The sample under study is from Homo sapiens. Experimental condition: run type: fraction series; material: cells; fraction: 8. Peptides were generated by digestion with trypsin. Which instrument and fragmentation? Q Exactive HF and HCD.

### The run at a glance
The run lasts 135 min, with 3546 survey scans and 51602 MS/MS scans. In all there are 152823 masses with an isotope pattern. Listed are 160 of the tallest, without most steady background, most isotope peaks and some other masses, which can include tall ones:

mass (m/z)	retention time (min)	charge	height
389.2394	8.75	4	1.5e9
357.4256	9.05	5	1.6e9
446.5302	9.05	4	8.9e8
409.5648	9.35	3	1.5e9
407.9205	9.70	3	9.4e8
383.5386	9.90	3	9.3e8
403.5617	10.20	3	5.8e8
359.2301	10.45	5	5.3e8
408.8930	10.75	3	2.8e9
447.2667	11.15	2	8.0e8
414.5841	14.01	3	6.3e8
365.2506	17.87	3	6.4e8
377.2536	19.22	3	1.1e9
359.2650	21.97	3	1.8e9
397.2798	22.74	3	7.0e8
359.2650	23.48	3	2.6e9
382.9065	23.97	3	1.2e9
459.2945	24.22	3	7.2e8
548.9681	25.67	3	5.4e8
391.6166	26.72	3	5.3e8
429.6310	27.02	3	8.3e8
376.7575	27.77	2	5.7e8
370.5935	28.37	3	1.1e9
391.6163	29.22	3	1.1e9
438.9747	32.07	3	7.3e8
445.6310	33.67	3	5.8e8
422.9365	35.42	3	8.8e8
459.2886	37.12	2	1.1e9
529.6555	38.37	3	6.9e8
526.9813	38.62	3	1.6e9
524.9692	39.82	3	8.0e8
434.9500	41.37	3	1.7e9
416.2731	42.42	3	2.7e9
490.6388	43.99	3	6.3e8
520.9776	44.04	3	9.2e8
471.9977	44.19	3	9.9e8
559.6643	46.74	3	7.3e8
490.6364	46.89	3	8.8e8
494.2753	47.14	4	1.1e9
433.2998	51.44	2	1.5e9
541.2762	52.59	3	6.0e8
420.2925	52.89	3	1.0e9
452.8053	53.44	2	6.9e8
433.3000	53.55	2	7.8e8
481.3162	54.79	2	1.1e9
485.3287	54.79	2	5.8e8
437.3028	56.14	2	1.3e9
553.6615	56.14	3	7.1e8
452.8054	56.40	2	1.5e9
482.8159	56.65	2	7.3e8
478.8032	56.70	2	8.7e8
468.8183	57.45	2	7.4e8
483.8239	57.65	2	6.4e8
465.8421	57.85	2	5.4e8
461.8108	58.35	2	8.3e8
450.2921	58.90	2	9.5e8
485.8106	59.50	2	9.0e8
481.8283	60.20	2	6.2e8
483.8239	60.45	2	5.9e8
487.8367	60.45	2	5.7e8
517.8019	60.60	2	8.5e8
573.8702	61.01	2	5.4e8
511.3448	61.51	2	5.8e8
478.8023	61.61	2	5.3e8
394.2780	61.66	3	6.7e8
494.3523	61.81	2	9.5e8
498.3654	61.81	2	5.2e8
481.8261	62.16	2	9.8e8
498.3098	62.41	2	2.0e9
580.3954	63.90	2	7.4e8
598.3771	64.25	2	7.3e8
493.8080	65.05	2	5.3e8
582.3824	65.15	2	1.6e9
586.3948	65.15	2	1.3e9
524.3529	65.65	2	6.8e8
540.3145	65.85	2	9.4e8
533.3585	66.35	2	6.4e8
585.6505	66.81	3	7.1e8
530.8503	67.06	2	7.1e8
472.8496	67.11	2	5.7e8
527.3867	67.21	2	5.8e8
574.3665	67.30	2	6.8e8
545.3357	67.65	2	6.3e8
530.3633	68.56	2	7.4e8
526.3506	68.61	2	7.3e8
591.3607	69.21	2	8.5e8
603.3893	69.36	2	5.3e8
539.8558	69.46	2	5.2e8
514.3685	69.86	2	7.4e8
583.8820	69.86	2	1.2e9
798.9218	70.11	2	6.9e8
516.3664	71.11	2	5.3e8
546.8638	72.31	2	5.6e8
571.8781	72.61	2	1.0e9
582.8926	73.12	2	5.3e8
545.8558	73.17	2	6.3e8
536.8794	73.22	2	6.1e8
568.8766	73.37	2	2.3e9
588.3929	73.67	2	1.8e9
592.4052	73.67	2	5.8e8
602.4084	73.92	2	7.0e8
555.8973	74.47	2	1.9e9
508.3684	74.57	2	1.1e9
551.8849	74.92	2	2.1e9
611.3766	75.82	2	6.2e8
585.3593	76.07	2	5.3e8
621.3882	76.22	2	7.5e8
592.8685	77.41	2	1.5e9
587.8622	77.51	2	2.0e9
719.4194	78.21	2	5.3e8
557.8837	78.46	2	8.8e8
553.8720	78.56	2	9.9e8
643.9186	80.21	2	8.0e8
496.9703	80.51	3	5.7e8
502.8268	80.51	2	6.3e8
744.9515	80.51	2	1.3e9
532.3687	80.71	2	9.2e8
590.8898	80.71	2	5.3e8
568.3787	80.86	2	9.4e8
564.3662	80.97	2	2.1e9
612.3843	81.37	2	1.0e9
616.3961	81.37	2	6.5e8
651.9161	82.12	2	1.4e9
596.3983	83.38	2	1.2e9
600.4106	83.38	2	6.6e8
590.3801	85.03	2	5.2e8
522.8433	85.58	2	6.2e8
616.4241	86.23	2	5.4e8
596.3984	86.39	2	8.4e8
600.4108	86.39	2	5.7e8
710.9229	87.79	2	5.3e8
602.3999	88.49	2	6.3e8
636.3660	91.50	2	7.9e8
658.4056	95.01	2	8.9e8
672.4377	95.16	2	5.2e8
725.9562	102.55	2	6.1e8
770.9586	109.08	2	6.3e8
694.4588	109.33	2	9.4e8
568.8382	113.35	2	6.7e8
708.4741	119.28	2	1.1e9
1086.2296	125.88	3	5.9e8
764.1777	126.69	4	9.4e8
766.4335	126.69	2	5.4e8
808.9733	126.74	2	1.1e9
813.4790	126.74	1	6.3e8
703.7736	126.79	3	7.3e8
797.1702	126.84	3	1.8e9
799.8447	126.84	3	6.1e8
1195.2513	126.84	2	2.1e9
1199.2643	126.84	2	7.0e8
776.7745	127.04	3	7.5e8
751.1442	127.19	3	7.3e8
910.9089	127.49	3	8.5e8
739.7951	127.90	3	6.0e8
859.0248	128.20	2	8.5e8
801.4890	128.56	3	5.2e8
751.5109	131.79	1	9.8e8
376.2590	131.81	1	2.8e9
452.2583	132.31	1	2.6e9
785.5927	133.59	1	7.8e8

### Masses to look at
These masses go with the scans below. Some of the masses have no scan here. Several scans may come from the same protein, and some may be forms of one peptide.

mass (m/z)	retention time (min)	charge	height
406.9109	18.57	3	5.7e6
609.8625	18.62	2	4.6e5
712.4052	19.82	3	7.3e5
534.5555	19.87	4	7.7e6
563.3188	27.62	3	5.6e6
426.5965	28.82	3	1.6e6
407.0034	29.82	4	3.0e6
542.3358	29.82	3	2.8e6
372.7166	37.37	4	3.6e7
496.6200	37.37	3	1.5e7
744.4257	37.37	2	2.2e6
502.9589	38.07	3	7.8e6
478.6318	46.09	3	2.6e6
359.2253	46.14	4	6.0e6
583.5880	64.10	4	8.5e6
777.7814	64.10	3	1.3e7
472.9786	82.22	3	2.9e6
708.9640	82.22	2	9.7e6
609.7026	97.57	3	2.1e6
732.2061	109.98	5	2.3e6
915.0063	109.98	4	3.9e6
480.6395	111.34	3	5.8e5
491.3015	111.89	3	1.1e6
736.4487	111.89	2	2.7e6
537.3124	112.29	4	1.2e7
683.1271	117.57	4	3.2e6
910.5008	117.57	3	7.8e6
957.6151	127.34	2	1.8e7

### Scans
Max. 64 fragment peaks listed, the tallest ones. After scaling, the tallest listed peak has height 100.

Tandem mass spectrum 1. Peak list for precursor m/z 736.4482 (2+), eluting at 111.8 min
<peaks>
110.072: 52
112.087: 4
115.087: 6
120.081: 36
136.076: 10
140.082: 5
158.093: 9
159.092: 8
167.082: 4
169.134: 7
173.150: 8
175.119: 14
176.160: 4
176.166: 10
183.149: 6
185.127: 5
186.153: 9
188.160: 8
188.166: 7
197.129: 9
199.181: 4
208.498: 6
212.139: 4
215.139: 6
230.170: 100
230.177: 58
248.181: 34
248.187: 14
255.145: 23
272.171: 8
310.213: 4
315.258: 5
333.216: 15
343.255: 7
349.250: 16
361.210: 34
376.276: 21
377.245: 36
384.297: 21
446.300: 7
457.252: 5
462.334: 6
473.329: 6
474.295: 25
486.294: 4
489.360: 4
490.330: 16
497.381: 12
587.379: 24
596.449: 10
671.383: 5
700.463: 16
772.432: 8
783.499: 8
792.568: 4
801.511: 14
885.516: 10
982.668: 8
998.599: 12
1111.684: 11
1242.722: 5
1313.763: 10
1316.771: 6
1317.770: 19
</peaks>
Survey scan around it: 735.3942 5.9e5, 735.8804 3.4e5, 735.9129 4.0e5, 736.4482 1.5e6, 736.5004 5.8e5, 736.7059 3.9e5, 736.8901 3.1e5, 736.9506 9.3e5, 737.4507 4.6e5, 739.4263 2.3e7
Proposed peptides:
1) (tmt)-MILLTLTGQPR: 99%
Source protein: NADH-ubiquinone oxidoreductase chain 5 (MT-ND5, P03915)
Labelled peaks: 112.09 R-NH3 immonium | 158.09 y1-NH3 | 175.12 y1 | 230.17 intact tag | 255.15 y2-NH3 | 272.17 y2 | 333.22 a1 | 361.21 b1 | 446.30 a2 | 457.25 y4 | 474.30 b2 | 587.38 b3 | 671.38 y6 | 700.46 b4 | 772.43 y7 | 783.50 b5-H2O | 801.51 b5 | 885.52 y8 | 998.60 y9 | 1111.68 y10

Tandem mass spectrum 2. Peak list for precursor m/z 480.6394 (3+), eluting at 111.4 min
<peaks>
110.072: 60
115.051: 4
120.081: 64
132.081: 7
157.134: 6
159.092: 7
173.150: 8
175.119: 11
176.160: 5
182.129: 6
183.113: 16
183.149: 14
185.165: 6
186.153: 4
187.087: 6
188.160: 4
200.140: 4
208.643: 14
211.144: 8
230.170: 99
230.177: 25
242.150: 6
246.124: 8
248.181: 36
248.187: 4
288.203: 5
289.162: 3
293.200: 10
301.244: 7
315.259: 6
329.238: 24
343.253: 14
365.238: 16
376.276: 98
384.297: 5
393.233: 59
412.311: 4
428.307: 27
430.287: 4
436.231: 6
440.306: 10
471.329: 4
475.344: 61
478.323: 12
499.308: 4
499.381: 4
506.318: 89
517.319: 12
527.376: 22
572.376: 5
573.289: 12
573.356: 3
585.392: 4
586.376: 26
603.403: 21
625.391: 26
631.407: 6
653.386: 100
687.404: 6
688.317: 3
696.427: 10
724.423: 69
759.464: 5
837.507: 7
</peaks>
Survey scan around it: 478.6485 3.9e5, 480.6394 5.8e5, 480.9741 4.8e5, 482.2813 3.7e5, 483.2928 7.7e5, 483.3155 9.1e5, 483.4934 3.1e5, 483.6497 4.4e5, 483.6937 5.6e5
Proposed peptides:
1) (tmt)-YLFALQVK(tmt): 99%
Source protein: FERM, ARHGEF and pleckstrin domain-containing protein 1 (FARP1, Q9Y4F1)
Labelled peaks: 120.08 F immonium | 230.17 intact tag | 242.15 internal LQ | 365.24 a1 | 376.28 y1 | 393.23 b1 | 475.34 y2 | 478.32 a2 | 506.32 b2 | 585.39 y3-H2O | 586.38 y3-NH3 | 603.40 y3 | 625.39 a3 | 653.39 b3 | 696.43 a4 | 724.42 b4 | 837.51 b5

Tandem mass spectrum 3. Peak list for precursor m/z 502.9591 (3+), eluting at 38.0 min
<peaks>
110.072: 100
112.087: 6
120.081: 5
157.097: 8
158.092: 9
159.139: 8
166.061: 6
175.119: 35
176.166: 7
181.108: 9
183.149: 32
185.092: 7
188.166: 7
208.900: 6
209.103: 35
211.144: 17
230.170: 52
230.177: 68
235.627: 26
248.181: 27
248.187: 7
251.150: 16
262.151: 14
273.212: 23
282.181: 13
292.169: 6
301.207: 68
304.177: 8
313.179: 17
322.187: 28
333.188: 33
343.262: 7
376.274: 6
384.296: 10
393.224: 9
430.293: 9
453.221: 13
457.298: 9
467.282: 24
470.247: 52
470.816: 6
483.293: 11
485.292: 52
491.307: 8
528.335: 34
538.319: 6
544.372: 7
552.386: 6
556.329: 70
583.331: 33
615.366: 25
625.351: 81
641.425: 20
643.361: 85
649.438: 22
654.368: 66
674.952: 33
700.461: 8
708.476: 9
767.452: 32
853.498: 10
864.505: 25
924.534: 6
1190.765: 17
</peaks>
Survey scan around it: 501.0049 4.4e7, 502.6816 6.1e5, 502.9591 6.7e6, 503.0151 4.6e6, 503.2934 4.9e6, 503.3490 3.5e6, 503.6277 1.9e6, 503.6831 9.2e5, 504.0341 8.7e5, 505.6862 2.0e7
Proposed peptides:
1) (tmt)-APSASPLALHASR: 99%
Source protein: MICAL-like protein 1 (MICALL1, Q8N3F8)
Labelled peaks: 110.07 H immonium | 112.09 R-NH3 immonium | 157.10 internal PS-CO | 158.09 y1-NH3 | 175.12 y1 | 181.11 internal HA-CO | 183.15 internal PL-CO | 185.09 internal PS | 209.10 internal HA | 211.14 internal PL | 230.17 intact tag | 235.63 y4²⁺ | 251.15 internal LH | 262.15 y2 | 273.21 a1 | 282.18 internal PLA | 292.17 y5²⁺ | 301.21 b1 | 322.19 internal ALH | 333.19 y3 | 393.22 internal ALHA | 453.22 y4-NH3 | 457.30 a3 | 467.28 b3-H2O | 470.25 y4 | 485.29 b3 | 528.34 a4 | 538.32 b4-H2O | 556.33 b4 | 583.33 y5 | 615.37 a5 | 625.35 b5-H2O | 643.36 b5 | 654.37 y6 | 767.45 y7 | 853.50 b7 | 864.51 y8 | 924.53 b8

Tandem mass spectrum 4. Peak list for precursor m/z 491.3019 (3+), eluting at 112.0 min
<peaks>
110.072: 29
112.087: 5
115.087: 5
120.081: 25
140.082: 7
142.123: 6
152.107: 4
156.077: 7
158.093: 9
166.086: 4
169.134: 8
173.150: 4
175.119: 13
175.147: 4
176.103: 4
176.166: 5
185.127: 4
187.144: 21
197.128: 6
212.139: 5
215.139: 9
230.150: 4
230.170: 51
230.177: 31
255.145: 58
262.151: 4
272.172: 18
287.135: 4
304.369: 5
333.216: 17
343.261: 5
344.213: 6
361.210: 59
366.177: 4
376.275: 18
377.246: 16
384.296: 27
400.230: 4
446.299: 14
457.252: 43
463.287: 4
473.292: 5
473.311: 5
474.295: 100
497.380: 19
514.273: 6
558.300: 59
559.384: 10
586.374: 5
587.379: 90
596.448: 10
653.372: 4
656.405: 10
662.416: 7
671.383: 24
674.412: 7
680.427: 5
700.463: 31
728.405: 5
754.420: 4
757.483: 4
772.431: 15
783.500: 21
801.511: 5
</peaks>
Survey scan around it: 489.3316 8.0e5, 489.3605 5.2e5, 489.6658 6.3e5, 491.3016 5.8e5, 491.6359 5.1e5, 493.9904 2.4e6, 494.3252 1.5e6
Same neutral mass as scan 1, in a different charge state and at about the same time. Shared peaks include scan 1's b3, b4, b5, y1, y2, y4, y6 and y7.
Proposed peptides:
1) (tmt)-MILLTLTGQPR: 99%
Source protein: NADH-ubiquinone oxidoreductase chain 5 (MT-ND5, P03915)
Labelled peaks: 112.09 R-NH3 immonium | 158.09 y1-NH3 | 175.12 y1 | 187.14 internal LT-CO | 197.13 internal LT-H2O | 215.14 internal LT | 230.17 intact tag | 255.15 y2-NH3 | 272.17 y2 | 287.14 internal TGQ | 333.22 a1 | 361.21 b1 | 400.23 y3 | 446.30 a2 | 457.25 y4 | 474.30 b2 | 558.30 y5 | 559.38 a3 | 587.38 b3 | 653.37 y6-H2O | 671.38 y6 | 700.46 b4 | 754.42 y7-H2O | 772.43 y7 | 783.50 b5-H2O | 801.51 b5

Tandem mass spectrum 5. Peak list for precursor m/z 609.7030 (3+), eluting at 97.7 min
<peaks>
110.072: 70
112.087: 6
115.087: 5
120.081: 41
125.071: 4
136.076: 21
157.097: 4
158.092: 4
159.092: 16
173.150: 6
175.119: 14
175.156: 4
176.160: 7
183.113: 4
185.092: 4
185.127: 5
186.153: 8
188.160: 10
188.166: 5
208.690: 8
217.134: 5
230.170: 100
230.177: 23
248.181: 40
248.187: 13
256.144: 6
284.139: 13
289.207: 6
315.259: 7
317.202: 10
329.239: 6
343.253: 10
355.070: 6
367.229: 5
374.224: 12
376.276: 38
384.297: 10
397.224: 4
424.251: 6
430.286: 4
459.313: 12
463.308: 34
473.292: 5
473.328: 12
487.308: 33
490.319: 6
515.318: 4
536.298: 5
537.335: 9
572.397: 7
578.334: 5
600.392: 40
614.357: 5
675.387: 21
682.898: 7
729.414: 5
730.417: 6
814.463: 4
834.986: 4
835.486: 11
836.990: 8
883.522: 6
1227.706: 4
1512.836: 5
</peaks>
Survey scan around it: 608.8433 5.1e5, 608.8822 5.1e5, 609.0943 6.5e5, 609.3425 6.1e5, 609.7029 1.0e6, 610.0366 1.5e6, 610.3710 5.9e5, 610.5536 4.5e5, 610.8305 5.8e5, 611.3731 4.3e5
Proposed peptides:
1) (tmt)-SGLLPWLRPDSK(tmt): 99%
Source protein: S-adenosylmethionine synthase isoform type-1 (MAT1A, Q00266)
Labelled peaks: 112.09 R-NH3 immonium | 159.09 W immonium | 230.17 intact tag | 289.21 a1 | 317.20 b1 | 374.22 b2 | 376.28 y1 | 397.22 internal LPW | 459.31 a3 | 463.31 y2 | 487.31 b3 | 572.40 a4 | 578.33 y3 | 600.39 b4 | 614.36 y8²⁺ | 675.39 y4 | 682.90 b10²⁺ | 814.46 y5-NH3 | 883.52 b6 | 1227.71 y8

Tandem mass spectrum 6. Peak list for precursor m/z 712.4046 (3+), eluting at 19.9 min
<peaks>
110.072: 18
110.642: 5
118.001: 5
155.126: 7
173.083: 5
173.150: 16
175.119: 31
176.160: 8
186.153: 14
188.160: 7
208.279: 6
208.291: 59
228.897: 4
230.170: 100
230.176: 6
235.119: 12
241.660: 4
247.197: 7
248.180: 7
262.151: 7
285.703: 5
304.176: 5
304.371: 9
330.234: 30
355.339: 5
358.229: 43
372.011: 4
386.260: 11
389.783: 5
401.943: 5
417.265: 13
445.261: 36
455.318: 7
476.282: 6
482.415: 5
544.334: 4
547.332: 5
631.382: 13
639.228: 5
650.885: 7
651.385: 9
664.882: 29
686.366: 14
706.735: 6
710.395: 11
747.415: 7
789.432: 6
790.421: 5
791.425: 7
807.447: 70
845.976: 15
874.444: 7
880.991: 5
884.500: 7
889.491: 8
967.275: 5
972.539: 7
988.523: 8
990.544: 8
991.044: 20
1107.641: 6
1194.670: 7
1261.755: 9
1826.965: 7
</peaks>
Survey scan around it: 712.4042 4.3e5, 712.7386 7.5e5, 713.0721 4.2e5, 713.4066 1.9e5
Proposed peptides:
1) (tmt)-QSPGSTSPK(tmt)PPHTLSR: 99%
Source protein: Ribosomal RNA-processing protein 8 (RRP8, O43159)
Labelled peaks: 110.07 H immonium | 175.12 y1 | 230.17 intact tag | 235.12 internal PH | 262.15 y2 | 330.23 a1 | 358.23 b1 | 417.27 a2 | 445.26 b2 | 455.32 internal PK(tmt) | 476.28 y4 | 631.38 y9²⁺ | 664.88 b9²⁺ | 686.37 b5 | 706.74 parent-NH3³⁺ | 710.40 y6 | 789.43 y7-H2O | 790.42 y7-NH3 | 807.45 y7 | 845.98 y14²⁺ | 874.44 b7 | 880.99 b13²⁺ | 889.49 y15²⁺ | 972.54 b15-NH3²⁺ | 1261.76 y9

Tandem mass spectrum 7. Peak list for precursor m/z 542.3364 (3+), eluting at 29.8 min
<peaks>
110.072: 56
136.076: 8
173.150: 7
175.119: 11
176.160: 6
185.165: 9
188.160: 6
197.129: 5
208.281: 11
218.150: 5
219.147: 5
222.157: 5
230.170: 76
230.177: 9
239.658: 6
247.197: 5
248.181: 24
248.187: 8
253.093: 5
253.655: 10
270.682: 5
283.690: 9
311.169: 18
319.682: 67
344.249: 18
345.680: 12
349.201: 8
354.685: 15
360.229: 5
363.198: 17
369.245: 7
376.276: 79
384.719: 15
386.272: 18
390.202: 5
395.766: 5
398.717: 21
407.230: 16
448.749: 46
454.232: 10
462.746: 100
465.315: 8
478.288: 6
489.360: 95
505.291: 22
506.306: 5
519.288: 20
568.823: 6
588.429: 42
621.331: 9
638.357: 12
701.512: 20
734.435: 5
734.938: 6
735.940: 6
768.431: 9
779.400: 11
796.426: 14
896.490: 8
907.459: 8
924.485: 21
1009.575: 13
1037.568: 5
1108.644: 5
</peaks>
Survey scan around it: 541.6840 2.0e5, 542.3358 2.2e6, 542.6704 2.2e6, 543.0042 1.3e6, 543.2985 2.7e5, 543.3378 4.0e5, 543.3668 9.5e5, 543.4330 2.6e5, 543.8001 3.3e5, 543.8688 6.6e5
Proposed peptides:
1) (tmt)-RHDSAQLVLK(tmt): 99%
Source protein: Disintegrin and metalloproteinase domain-containing protein 9 (ADAM9, Q13443)
Labelled peaks: 110.07 H immonium | 230.17 intact tag | 253.09 internal HD | 253.66 b2-NH3²⁺ | 311.17 b3-NH3²⁺ | 319.68 b3²⁺ | 354.69 b4-NH3²⁺ | 363.20 b4²⁺ | 376.28 y1 | 386.27 b1 | 390.20 b5-NH3²⁺ | 398.72 b5²⁺ | 454.23 b6-NH3²⁺ | 462.75 b6²⁺ | 489.36 y2 | 506.31 b2-NH3 | 519.29 b7²⁺ | 568.82 b8²⁺ | 588.43 y3 | 621.33 b3-NH3 | 638.36 b3 | 701.51 y4 | 768.43 a5 | 779.40 b5-NH3 | 796.43 b5 | 896.49 a6 | 907.46 b6-NH3 | 924.49 b6 | 1009.58 a7 | 1037.57 b7

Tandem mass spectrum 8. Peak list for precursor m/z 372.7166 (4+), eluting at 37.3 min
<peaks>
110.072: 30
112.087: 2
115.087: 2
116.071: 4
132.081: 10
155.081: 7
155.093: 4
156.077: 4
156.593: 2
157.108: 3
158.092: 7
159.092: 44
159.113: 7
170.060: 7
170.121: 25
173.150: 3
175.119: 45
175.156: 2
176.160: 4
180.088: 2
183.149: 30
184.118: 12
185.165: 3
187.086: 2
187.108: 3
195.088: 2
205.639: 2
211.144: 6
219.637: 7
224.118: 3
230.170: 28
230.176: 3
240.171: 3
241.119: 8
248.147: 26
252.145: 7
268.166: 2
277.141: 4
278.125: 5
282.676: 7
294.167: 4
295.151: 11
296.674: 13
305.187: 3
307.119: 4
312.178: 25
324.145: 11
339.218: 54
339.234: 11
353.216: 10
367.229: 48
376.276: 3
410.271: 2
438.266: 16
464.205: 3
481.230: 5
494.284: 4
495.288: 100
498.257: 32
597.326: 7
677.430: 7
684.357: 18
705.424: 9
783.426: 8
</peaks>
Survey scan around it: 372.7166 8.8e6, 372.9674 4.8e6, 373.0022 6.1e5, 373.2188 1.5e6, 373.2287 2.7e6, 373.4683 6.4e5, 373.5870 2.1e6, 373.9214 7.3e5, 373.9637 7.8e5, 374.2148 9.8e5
Proposed peptides:
1) (tmt)-HAGPIVSVWHR: 99%
Source protein: Regulation of nuclear pre-mRNA domain-containing protein 1B (RPRD1B, Q9NQG5)
Labelled peaks: 110.07 H immonium | 112.09 R-NH3 immonium | 155.08 internal GP | 156.59 y2²⁺ | 157.11 y1-H2O | 158.09 y1-NH3 | 159.09 W immonium | 159.11 internal VS-CO | 175.12 y1 | 183.15 internal PI-CO | 184.12 b1²⁺ | 187.11 internal VS | 211.14 internal PI | 219.64 b2²⁺ | 230.17 intact tag | 241.12 y3-NH3²⁺ | 248.15 b3²⁺ | 268.17 internal GPI | 294.17 y2-H2O | 295.15 y2-NH3 | 296.67 b4²⁺ | 312.18 y2 | 324.15 internal WH | 339.23 a1 | 353.22 b5²⁺ | 367.23 b1 | 410.27 a2 | 438.27 b2 | 481.23 y3-NH3 | 495.29 b3 | 498.26 y3 | 597.33 y4 | 677.43 a5 | 684.36 y5 | 705.42 b5 | 783.43 y6

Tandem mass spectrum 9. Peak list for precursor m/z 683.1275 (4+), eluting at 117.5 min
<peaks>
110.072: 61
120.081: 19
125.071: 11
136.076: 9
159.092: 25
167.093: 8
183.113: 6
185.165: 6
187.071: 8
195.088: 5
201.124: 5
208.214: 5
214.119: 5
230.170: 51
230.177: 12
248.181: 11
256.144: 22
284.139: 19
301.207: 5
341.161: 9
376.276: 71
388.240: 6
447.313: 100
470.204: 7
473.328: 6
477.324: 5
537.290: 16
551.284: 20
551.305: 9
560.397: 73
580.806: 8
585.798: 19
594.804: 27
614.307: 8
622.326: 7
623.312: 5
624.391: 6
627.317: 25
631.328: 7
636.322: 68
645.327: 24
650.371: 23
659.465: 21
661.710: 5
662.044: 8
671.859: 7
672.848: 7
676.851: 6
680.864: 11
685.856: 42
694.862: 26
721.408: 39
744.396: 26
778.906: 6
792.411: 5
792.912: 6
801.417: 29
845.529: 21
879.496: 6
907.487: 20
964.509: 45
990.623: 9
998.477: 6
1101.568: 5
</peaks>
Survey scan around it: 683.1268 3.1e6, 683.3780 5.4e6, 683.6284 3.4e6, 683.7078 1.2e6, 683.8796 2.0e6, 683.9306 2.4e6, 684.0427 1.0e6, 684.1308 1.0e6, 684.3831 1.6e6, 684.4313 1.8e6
Proposed peptides:
1) (tmt)-ASYVAWGHSTVVNPWGEVLAK(tmt): 99%
Source protein: Omega-amidase NIT2 (NIT2, Q9NQR4)
Labelled peaks: 110.07 H immonium | 136.08 Y immonium | 159.09 W immonium | 167.09 internal GH-CO | 183.11 internal TV-H2O | 187.07 internal GE | 195.09 internal GH | 201.12 internal TV | 214.12 internal VN | 230.17 intact tag | 256.14 internal PW-CO | 284.14 internal PW | 301.21 b1 | 341.16 internal PWG | 376.28 y1 | 388.24 b2 | 447.31 y2 | 470.20 internal PWGE | 551.28 b8²⁺ | 551.31 b3 | 560.40 y3 | 585.80 b9-H2O²⁺ | 594.80 b9²⁺ | 636.32 b10-H2O²⁺ | 645.33 b10²⁺ | 650.37 b4 | 659.47 y4 | 685.86 b11-H2O²⁺ | 694.86 b11²⁺ | 721.41 b5 | 744.40 b12²⁺ | 792.41 b13-H2O²⁺ | 792.91 b13-H2O²⁺ iso1 | 801.42 b13²⁺ | 845.53 y6 | 879.50 a6 | 907.49 b6 | 964.51 b7 | 1101.57 b8

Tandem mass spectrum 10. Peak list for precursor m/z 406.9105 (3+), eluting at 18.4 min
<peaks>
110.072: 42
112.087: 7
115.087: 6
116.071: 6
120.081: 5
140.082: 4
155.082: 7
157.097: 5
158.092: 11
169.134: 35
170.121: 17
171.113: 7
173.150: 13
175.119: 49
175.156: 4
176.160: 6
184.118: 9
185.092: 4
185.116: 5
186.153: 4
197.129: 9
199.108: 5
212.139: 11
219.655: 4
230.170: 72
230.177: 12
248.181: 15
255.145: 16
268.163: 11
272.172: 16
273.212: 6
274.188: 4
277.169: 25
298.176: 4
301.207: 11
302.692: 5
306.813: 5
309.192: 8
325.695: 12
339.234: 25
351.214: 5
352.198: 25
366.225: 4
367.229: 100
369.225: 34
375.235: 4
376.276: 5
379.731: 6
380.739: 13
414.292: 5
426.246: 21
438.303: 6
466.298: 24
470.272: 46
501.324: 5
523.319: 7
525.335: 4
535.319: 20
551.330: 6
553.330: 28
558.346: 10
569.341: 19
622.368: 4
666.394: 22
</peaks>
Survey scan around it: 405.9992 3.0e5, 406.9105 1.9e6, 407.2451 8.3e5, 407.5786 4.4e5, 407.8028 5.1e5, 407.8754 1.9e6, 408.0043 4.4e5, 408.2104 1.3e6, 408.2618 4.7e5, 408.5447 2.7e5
Proposed peptides:
1) (tmt)-HVSPVTPPR: 99%
Source protein: Disintegrin and metalloproteinase domain-containing protein 9 (ADAM9, Q13443)
Labelled peaks: 110.07 H immonium | 112.09 R-NH3 immonium | 157.10 internal SP-CO | 158.09 y1-NH3 | 169.13 internal PV-CO | 171.11 internal TP-CO | 175.12 y1 | 184.12 b1²⁺ | 185.09 internal SP | 185.12 y3²⁺ | 197.13 internal PV | 199.11 internal TP | 230.17 intact tag | 255.15 y2-NH3 | 268.16 b3-H2O²⁺ | 272.17 y2 | 277.17 b3²⁺ | 298.18 internal PVT | 325.70 b4²⁺ | 339.23 a1 | 351.21 y3-H2O | 352.20 y3-NH3 | 366.23 b5-H2O²⁺ | 367.23 b1 | 369.23 y3 | 438.30 a2 | 466.30 b2 | 470.27 y4 | 525.34 a3 | 535.32 b3-H2O | 551.33 y5-H2O | 553.33 b3 | 569.34 y5 | 666.39 y6

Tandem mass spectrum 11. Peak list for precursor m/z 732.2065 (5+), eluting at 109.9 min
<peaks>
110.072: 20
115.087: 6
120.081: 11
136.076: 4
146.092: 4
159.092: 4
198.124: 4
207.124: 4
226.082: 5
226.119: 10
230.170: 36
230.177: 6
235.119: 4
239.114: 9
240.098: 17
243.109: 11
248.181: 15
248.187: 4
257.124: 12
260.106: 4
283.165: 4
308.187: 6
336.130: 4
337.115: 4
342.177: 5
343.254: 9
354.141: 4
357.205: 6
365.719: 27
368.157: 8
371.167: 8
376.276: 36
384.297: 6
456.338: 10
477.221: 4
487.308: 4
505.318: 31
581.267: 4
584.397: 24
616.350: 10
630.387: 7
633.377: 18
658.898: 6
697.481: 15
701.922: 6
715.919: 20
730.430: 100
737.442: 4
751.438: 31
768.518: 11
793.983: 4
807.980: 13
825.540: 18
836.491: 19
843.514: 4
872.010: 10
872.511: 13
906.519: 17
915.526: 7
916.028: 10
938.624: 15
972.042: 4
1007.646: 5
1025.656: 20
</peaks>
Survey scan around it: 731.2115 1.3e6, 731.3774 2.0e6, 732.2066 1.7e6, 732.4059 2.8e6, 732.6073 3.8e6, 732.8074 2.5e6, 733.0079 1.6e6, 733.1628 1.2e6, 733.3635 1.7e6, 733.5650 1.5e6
Proposed peptides:
1) (tmt)-LLQIAGISPHGNALGASMQQQVNQQIPQEK(tmt): 99%
Source protein: ATP-dependent clpX-like chaperone, mitochondrial (CLPX, O76031)
Labelled peaks: 110.07 H immonium | 198.12 internal PQ-CO | 207.12 internal PH-CO | 226.12 internal PQ | 230.17 intact tag | 235.12 internal PH | 243.11 internal NQ | 257.12 internal QQ | 260.11 internal MQ | 308.19 y3-H2O²⁺ | 342.18 internal QVN | 343.25 b1 | 357.21 y4-NH3²⁺ | 365.72 y4²⁺ | 371.17 internal NQQ | 376.28 y1 | 456.34 b2 | 477.22 internal PHGNA | 487.31 y2-H2O | 505.32 y2 | 584.40 b3 | 616.35 y3-NH3 | 630.39 b10²⁺ | 633.38 y3 | 658.90 b11²⁺ | 697.48 b4 | 715.92 b12²⁺ | 730.43 y4 | 751.44 b13²⁺ | 768.52 b5 | 807.98 b14²⁺ | 825.54 b6 | 836.49 b15²⁺ | 843.51 y5 | 872.01 b16²⁺ | 872.51 b16²⁺ iso1 | 906.52 b17-H2O²⁺ | 915.53 b17²⁺ | 916.03 b17²⁺ iso1 | 938.62 b7 | 972.04 b18-H2O²⁺ | 1007.65 b8-H2O | 1025.66 b8

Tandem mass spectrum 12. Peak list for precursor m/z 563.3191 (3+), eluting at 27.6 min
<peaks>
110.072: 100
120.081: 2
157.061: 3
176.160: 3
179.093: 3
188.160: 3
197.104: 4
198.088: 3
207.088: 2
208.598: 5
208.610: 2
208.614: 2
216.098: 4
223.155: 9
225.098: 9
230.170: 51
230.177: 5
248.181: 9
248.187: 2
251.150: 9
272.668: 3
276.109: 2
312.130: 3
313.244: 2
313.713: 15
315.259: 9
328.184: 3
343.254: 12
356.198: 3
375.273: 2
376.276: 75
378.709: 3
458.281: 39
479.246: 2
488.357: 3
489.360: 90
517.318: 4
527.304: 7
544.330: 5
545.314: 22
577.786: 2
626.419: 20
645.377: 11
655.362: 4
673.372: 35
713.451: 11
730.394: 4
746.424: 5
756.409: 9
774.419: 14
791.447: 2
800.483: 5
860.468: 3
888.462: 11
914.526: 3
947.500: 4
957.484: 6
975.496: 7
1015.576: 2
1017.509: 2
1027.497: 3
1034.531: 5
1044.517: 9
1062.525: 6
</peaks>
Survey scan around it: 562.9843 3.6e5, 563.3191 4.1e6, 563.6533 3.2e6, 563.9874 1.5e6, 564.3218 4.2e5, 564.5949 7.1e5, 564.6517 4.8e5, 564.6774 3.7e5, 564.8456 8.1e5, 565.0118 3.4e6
Proposed peptides:
1) (tmt)-IDSQTNSSHLK(tmt): 99%
Source protein: Receptor-type tyrosine-protein phosphatase kappa (PTPRK, Q15262)
Labelled peaks: 110.07 H immonium | 197.10 internal SH-CO | 198.09 internal SQ-H2O | 207.09 internal SH-H2O | 216.10 internal SQ | 223.16 internal HL-CO | 225.10 internal SH | 230.17 intact tag | 251.15 internal HL | 312.13 internal SSH | 313.71 y3²⁺ | 315.26 a1 | 343.25 b1 | 376.28 y1 | 458.28 b2 | 489.36 y2 | 517.32 a3 | 527.30 b3-H2O | 545.31 b3 | 626.42 y3 | 645.38 a4 | 655.36 b4-H2O | 673.37 b4 | 713.45 y4 | 746.42 a5 | 756.41 b5-H2O | 774.42 b5 | 800.48 y5 | 860.47 a6 | 888.46 b6 | 914.53 y6 | 947.50 a7 | 957.48 b7-H2O | 975.50 b7 | 1015.58 y7 | 1034.53 a8 | 1044.52 b8-H2O | 1062.53 b8

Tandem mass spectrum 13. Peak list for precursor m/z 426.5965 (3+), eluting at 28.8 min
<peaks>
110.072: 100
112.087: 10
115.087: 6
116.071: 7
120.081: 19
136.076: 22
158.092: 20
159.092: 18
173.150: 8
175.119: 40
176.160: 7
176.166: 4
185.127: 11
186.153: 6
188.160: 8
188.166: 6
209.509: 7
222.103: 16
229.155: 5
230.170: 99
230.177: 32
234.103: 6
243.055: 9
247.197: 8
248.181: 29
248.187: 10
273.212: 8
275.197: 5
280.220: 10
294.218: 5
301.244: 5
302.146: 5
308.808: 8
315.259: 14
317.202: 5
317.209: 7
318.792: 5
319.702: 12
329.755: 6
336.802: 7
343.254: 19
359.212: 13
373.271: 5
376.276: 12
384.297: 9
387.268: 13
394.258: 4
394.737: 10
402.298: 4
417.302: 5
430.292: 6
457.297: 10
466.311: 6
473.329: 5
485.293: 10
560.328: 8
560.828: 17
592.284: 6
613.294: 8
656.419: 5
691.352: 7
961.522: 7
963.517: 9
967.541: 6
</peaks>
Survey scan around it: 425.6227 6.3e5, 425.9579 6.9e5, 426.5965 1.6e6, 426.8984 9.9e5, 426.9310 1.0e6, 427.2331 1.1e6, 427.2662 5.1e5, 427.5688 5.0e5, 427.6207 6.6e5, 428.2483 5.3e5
Proposed peptides:
1) (tmt)-K(tmt)VSWSGR: 90%
Source protein: H(+)/Cl(-) exchange transporter 7 (CLCN7, P51798)
Labelled peaks: 112.09 R-NH3 immonium | 158.09 y1-NH3 | 159.09 W immonium | 175.12 y1 | 230.17 intact tag | 294.22 b1²⁺ | 302.15 y3-NH3 | 387.27 b3²⁺ | 592.28 y5 | 691.35 y6

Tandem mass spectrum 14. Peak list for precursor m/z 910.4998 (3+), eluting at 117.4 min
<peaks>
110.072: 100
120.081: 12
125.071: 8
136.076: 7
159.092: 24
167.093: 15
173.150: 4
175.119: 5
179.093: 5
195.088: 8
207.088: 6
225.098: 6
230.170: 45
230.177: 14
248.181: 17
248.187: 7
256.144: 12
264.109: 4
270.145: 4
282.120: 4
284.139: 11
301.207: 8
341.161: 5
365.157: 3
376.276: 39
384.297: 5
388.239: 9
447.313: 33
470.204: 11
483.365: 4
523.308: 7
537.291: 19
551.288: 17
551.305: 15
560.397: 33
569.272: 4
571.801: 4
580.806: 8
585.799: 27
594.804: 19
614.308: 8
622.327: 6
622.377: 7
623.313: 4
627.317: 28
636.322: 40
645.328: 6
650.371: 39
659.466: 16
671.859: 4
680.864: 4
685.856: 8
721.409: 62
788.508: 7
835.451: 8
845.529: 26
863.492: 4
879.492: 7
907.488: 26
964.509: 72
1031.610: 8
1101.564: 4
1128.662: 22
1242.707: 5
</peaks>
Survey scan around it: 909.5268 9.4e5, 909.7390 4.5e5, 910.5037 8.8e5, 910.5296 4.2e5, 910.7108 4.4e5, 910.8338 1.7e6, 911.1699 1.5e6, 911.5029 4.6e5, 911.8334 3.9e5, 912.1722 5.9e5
Same neutral mass as scan 9, at another charge and at about the same time. The peaks in common include that scan's b8²⁺, b9²⁺, b10²⁺, y1, y2, y3, y4 and y6.
Proposed peptides:
1) (tmt)-ASYVAWGHSTVVNPWGEVLAK(tmt): 99%
Source protein: Omega-amidase NIT2 (NIT2, Q9NQR4)
Labelled peaks: 110.07 H immonium | 136.08 Y immonium | 159.09 W immonium | 167.09 internal GH-CO | 195.09 internal GH | 207.09 internal HS-H2O | 225.10 internal HS | 230.17 intact tag | 256.14 internal PW-CO | 264.11 internal GHS-H2O | 282.12 internal GHS | 284.14 internal PW | 301.21 b1 | 341.16 internal PWG | 376.28 y1 | 388.24 b2 | 447.31 y2 | 470.20 internal PWGE | 523.31 a3 | 551.29 b8²⁺ | 551.31 b3 | 560.40 y3 | 569.27 internal PWGEV | 585.80 b9-H2O²⁺ | 594.80 b9²⁺ | 622.38 a4 | 636.32 b10-H2O²⁺ | 645.33 b10²⁺ | 650.37 b4 | 659.47 y4 | 685.86 b11-H2O²⁺ | 721.41 b5 | 788.51 y5 | 845.53 y6 | 879.49 a6 | 907.49 b6 | 964.51 b7 | 1031.61 y7 | 1101.56 b8 | 1128.66 y8 | 1242.71 y9

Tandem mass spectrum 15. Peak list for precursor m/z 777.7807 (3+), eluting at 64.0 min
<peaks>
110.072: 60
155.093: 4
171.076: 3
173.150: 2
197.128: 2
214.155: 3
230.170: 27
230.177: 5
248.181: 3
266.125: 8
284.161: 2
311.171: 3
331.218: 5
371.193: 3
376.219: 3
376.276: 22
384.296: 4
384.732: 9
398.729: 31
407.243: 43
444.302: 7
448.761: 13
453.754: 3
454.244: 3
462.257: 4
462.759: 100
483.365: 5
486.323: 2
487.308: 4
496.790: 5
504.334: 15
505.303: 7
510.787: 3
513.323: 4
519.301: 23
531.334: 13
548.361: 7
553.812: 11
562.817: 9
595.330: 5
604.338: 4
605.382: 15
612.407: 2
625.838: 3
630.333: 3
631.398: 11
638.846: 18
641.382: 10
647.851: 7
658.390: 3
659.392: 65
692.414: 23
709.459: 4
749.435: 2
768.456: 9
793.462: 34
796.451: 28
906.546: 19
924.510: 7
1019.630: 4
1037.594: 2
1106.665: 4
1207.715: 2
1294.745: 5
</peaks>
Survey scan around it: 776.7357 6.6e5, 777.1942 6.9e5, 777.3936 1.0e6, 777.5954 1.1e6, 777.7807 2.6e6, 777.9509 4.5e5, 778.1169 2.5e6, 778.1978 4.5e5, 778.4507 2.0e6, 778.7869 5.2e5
Proposed peptides:
1) (tmt)-TISQHQISTSIITSTQK(tmt): 99%
Source protein: NADH-ubiquinone oxidoreductase chain 5 (MT-ND5, P03915)
Labelled peaks: 110.07 H immonium | 230.17 intact tag | 266.13 internal QH | 331.22 b1 | 376.28 y1 | 398.73 b5²⁺ | 444.30 b2 | 453.75 b6-H2O²⁺ | 454.24 b6-NH3²⁺ | 462.76 b6²⁺ | 486.32 y2-H2O | 487.31 y2-NH3 | 504.33 y2 | 510.79 b7-NH3²⁺ | 513.32 b3-H2O | 519.30 b7²⁺ | 531.33 b3 | 553.81 b8-H2O²⁺ | 562.82 b8²⁺ | 604.34 b9-H2O²⁺ | 605.38 y3 | 631.40 a4 | 641.38 b4-H2O | 647.85 b10-H2O²⁺ | 659.39 b4 | 692.41 y4 | 768.46 a5 | 793.46 y5 | 796.45 b5 | 906.55 y6 | 924.51 b6 | 1019.63 y7 | 1037.59 b7 | 1106.67 y8 | 1207.72 y9 | 1294.75 y10

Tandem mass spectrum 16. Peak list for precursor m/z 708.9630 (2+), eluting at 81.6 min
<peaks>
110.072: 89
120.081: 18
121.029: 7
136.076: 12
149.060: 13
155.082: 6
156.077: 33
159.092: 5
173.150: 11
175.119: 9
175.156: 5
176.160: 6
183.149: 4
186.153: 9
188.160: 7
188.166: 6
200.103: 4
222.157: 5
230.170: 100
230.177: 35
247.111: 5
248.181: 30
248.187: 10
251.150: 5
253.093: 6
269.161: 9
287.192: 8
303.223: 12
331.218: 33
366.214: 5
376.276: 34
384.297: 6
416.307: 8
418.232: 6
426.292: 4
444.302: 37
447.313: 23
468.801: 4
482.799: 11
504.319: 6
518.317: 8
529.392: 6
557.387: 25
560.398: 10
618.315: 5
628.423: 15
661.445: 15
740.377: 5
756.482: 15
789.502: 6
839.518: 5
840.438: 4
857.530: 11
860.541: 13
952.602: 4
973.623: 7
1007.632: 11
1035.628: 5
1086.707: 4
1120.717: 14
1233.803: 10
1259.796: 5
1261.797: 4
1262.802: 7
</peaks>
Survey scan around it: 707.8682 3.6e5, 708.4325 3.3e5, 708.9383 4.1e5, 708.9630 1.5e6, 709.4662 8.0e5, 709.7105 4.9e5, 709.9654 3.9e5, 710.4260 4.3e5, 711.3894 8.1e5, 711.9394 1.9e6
Proposed peptides:
1) (tmt)-TLLAQTLAK(tmt): 99%
Source protein: ATP-dependent clpX-like chaperone, mitochondrial (CLPX, O76031)
Labelled peaks: 230.17 intact tag | 303.22 a1 | 331.22 b1 | 376.28 y1 | 416.31 a2 | 426.29 b2-H2O | 444.30 b2 | 447.31 y2 | 529.39 a3 | 557.39 b3 | 560.40 y3 | 628.42 b4 | 661.45 y4 | 756.48 b5 | 789.50 y5 | 839.52 b6-H2O | 857.53 b6 | 860.54 y6 | 952.60 b7-H2O | 973.62 y7 | 1086.71 y8

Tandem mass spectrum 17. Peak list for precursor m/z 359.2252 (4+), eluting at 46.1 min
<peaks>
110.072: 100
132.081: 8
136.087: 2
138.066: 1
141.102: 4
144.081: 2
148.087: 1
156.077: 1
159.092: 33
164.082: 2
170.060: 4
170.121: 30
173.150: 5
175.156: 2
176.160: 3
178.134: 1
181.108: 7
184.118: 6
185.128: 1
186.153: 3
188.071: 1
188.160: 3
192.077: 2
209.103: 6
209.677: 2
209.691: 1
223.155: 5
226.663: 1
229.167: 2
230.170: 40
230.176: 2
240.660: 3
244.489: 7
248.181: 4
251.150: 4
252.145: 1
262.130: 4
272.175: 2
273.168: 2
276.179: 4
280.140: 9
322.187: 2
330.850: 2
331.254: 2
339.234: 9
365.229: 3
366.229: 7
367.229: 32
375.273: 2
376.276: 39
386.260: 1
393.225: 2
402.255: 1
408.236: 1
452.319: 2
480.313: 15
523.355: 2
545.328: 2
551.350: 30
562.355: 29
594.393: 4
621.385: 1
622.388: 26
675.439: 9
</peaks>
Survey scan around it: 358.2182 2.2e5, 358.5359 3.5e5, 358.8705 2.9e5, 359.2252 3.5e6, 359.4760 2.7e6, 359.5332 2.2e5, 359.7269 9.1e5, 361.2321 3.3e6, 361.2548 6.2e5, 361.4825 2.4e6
Proposed peptides:
1) (tmt)-HLAAHLWK(tmt): 99%
Source protein: FERM, ARHGEF and pleckstrin domain-containing protein 1 (FARP1, Q9Y4F1)
Labelled peaks: 110.07 H immonium | 159.09 W immonium | 181.11 internal AH-CO | 184.12 b1²⁺ | 185.13 internal LA | 209.10 internal AH | 223.16 internal HL-CO | 230.17 intact tag | 240.66 b2²⁺ | 251.15 internal HL | 273.17 y2-NH3²⁺ | 276.18 b3²⁺ | 280.14 internal AAH | 322.19 internal AHL | 339.23 a1 | 367.23 b1 | 376.28 y1 | 393.23 internal LAAH | 452.32 a2 | 480.31 b2 | 523.36 a3 | 545.33 y2-NH3 | 551.35 b3 | 562.36 y2 | 594.39 a4 | 622.39 b4 | 675.44 y3

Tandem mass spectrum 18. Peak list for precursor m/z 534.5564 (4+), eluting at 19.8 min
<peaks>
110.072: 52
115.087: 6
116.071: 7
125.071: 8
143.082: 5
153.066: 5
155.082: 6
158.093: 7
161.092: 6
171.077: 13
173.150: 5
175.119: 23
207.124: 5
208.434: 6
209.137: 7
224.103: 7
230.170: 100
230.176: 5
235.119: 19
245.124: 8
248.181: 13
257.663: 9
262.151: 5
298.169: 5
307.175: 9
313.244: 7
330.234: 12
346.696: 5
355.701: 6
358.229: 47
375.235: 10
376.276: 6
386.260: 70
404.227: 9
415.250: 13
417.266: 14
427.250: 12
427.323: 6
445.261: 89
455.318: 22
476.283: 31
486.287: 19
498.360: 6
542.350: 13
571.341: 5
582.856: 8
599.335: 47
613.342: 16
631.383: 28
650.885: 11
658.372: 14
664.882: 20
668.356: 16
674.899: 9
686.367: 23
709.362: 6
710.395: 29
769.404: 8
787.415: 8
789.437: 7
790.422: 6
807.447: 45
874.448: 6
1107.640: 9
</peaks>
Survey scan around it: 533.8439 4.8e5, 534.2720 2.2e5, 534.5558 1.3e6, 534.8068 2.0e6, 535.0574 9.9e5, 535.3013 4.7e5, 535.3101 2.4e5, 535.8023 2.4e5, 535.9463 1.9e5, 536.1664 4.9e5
The same neutral mass as scan 6, at another charge and at about the same time. Shared peaks include scan 6's b7, b9²⁺, y1, y2, y4, y6, y7 and y9²⁺.
Proposed peptides:
1) (tmt)-QSPGSTSPK(tmt)PPHTLSR: 99%
Source protein: Ribosomal RNA-processing protein 8 (RRP8, O43159)
Labelled peaks: 110.07 H immonium | 155.08 internal PG | 158.09 y1-NH3 | 175.12 y1 | 207.12 internal PH-CO | 230.17 intact tag | 235.12 internal PH | 245.12 y2-NH3 | 262.15 y2 | 298.17 y5-H2O²⁺ | 307.18 y5²⁺ | 330.23 a1 | 346.70 y6-H2O²⁺ | 355.70 y6²⁺ | 358.23 b1 | 375.24 y3 | 404.23 y7²⁺ | 417.27 a2 | 427.25 b2-H2O | 427.32 internal PK(tmt)-CO | 445.26 b2 | 455.32 internal PK(tmt) | 476.28 y4 | 542.35 internal SPK(tmt) | 571.34 a4 | 582.86 y8²⁺ | 599.34 b4 | 613.34 y5 | 631.38 y9²⁺ | 658.37 a5 | 664.88 b9²⁺ | 668.36 b5-H2O | 674.90 y10²⁺ | 686.37 b5 | 710.40 y6 | 769.40 b6-H2O | 787.42 b6 | 789.44 y7-H2O | 790.42 y7-NH3 | 807.45 y7 | 874.45 b7

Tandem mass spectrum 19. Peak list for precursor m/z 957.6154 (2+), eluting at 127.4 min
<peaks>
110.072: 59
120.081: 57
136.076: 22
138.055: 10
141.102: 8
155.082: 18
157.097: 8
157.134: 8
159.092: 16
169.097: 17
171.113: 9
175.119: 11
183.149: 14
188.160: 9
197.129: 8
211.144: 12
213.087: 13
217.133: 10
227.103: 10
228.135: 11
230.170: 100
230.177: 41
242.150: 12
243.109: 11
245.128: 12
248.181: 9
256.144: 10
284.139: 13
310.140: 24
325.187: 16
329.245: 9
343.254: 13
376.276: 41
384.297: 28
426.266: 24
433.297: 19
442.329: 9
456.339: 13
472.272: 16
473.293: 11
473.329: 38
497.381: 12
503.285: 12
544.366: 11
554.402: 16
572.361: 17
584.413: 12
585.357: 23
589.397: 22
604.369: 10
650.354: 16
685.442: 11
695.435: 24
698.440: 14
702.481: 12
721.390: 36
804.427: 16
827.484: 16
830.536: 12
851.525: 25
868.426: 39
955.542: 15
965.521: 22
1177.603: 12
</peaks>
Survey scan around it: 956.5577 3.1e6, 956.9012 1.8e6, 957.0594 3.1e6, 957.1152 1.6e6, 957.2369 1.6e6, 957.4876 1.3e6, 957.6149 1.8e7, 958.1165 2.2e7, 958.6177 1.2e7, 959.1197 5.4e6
Proposed peptides:
1) (tmt)-VSGVILSVVGGLAVGK(tmt) as its M+1 isotope: 70%
Source protein: H(+)/Cl(-) exchange transporter 7 (CLCN7, P51798), if the peptide is right
Labelled peaks: 230.17 intact tag | 376.28 y1 | 433.30 y2 | 473.29 b3 | 544.37 a4 | 572.36 b4 | 685.44 b5 | 830.54 y7

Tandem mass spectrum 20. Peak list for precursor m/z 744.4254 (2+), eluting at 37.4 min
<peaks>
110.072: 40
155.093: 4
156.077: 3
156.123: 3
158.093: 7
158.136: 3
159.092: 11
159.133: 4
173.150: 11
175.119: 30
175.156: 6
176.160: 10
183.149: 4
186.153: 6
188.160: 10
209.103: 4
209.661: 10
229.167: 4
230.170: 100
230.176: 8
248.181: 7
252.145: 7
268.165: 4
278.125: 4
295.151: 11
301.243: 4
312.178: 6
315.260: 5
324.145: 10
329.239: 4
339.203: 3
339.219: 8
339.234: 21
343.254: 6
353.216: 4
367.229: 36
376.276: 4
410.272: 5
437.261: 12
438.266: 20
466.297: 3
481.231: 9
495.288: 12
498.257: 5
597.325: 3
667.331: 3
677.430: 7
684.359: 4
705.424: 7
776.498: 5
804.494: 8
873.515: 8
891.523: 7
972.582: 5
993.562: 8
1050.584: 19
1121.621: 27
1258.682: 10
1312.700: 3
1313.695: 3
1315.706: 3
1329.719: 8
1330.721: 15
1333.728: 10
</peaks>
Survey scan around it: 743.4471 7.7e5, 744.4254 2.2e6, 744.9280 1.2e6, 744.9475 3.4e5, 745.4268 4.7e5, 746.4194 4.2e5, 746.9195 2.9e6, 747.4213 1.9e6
Same neutral mass as scan 8, in a different charge state and at about the same time. Recurring here: that scan's b3, b5, b5²⁺, y1, y2, y3, y4 and y5.
Proposed peptides:
1) (tmt)-HAGPIVSVWHR: 99%
Source protein: Regulation of nuclear pre-mRNA domain-containing protein 1B (RPRD1B, Q9NQG5)
Labelled peaks: 110.07 H immonium | 158.09 y1-NH3 | 159.09 W immonium | 175.12 y1 | 230.17 intact tag | 268.17 internal GPI | 295.15 y2-NH3 | 312.18 y2 | 324.15 internal WH | 339.20 internal AGPI | 339.23 a1 | 353.22 b5²⁺ | 367.23 b1 | 410.27 a2 | 437.26 b7-H2O²⁺ | 438.27 b2 | 481.23 y3-NH3 | 495.29 b3 | 498.26 y3 | 597.33 y4 | 667.33 y5-NH3 | 677.43 a5 | 684.36 y5 | 705.42 b5 | 776.50 a6 | 804.49 b6 | 873.52 b7-H2O | 891.52 b7 | 972.58 b8-H2O | 993.56 y8 | 1050.58 y9 | 1121.62 y10

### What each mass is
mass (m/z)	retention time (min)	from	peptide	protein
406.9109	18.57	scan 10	(tmt)-HVSPVTPPR	ADAM9
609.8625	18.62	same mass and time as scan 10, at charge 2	(tmt)-HVSPVTPPR	ADAM9
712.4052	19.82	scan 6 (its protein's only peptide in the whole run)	(tmt)-QSPGSTSPK(tmt)PPHTLSR	RRP8 (rests on one peptide)
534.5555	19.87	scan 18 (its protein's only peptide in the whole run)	(tmt)-QSPGSTSPK(tmt)PPHTLSR	RRP8 (rests on one peptide)
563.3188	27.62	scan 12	(tmt)-IDSQTNSSHLK(tmt)	PTPRK
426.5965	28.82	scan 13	(tmt)-K(tmt)VSWSGR	CLCN7
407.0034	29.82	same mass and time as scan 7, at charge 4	(tmt)-RHDSAQLVLK(tmt)	ADAM9
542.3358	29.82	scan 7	(tmt)-RHDSAQLVLK(tmt)	ADAM9
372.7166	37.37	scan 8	(tmt)-HAGPIVSVWHR	RPRD1B
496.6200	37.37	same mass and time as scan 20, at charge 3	(tmt)-HAGPIVSVWHR	RPRD1B
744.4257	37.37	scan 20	(tmt)-HAGPIVSVWHR	RPRD1B
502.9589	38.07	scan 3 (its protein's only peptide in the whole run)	(tmt)-APSASPLALHASR	MICALL1 (rests on one peptide)
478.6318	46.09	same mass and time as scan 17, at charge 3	(tmt)-HLAAHLWK(tmt)	FARP1
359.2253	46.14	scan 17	(tmt)-HLAAHLWK(tmt)	FARP1
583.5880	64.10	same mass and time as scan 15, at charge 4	(tmt)-TISQHQISTSIITSTQK(tmt)	MT-ND5
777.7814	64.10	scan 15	(tmt)-TISQHQISTSIITSTQK(tmt)	MT-ND5
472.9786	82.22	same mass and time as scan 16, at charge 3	(tmt)-TLLAQTLAK(tmt)	CLPX
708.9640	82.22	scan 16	(tmt)-TLLAQTLAK(tmt)	CLPX
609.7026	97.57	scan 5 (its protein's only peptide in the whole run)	(tmt)-SGLLPWLRPDSK(tmt)	MAT1A (rests on one peptide)
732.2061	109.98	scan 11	(tmt)-LLQIAGISPHGNALGASMQQQVNQQIPQEK(tmt)	CLPX
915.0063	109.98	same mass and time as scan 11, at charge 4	(tmt)-LLQIAGISPHGNALGASMQQQVNQQIPQEK(tmt)	CLPX
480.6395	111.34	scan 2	(tmt)-YLFALQVK(tmt)	FARP1
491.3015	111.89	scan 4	(tmt)-MILLTLTGQPR	MT-ND5
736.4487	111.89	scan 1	(tmt)-MILLTLTGQPR	MT-ND5
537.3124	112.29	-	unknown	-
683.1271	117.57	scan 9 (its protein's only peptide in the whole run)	(tmt)-ASYVAWGHSTVVNPWGEVLAK(tmt)	NIT2 (rests on one peptide)
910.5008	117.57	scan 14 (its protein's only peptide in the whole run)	(tmt)-ASYVAWGHSTVVNPWGEVLAK(tmt)	NIT2 (rests on one peptide)
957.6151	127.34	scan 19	(tmt)-VSGVILSVVGGLAVGK(tmt) as its M+1 isotope (uncertain)	CLCN7, if the peptide is right

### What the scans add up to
- Scans 1, 4 and 15: 2 peptides of NADH-ubiquinone oxidoreductase chain 5 (MT-ND5, P03915). These scans cover residues 426-436 and 565-581 of its 603 residues.
- Scans 2 and 17: 2 peptides of FERM, ARHGEF and pleckstrin domain-containing protein 1 (FARP1, Q9Y4F1). These scans cover residues 134-141 and 636-643 of its 1045 residues.
- Scans 7 and 10: 2 peptides of Disintegrin and metalloproteinase domain-containing protein 9 (ADAM9, Q13443). These scans cover residues 297-306 and 756-764 of its 819 residues.
- Scans 11 and 16: 2 peptides of ATP-dependent clpX-like chaperone, mitochondrial (CLPX, O76031). These scans cover residues 240-269 and 300-308 of its 633 residues.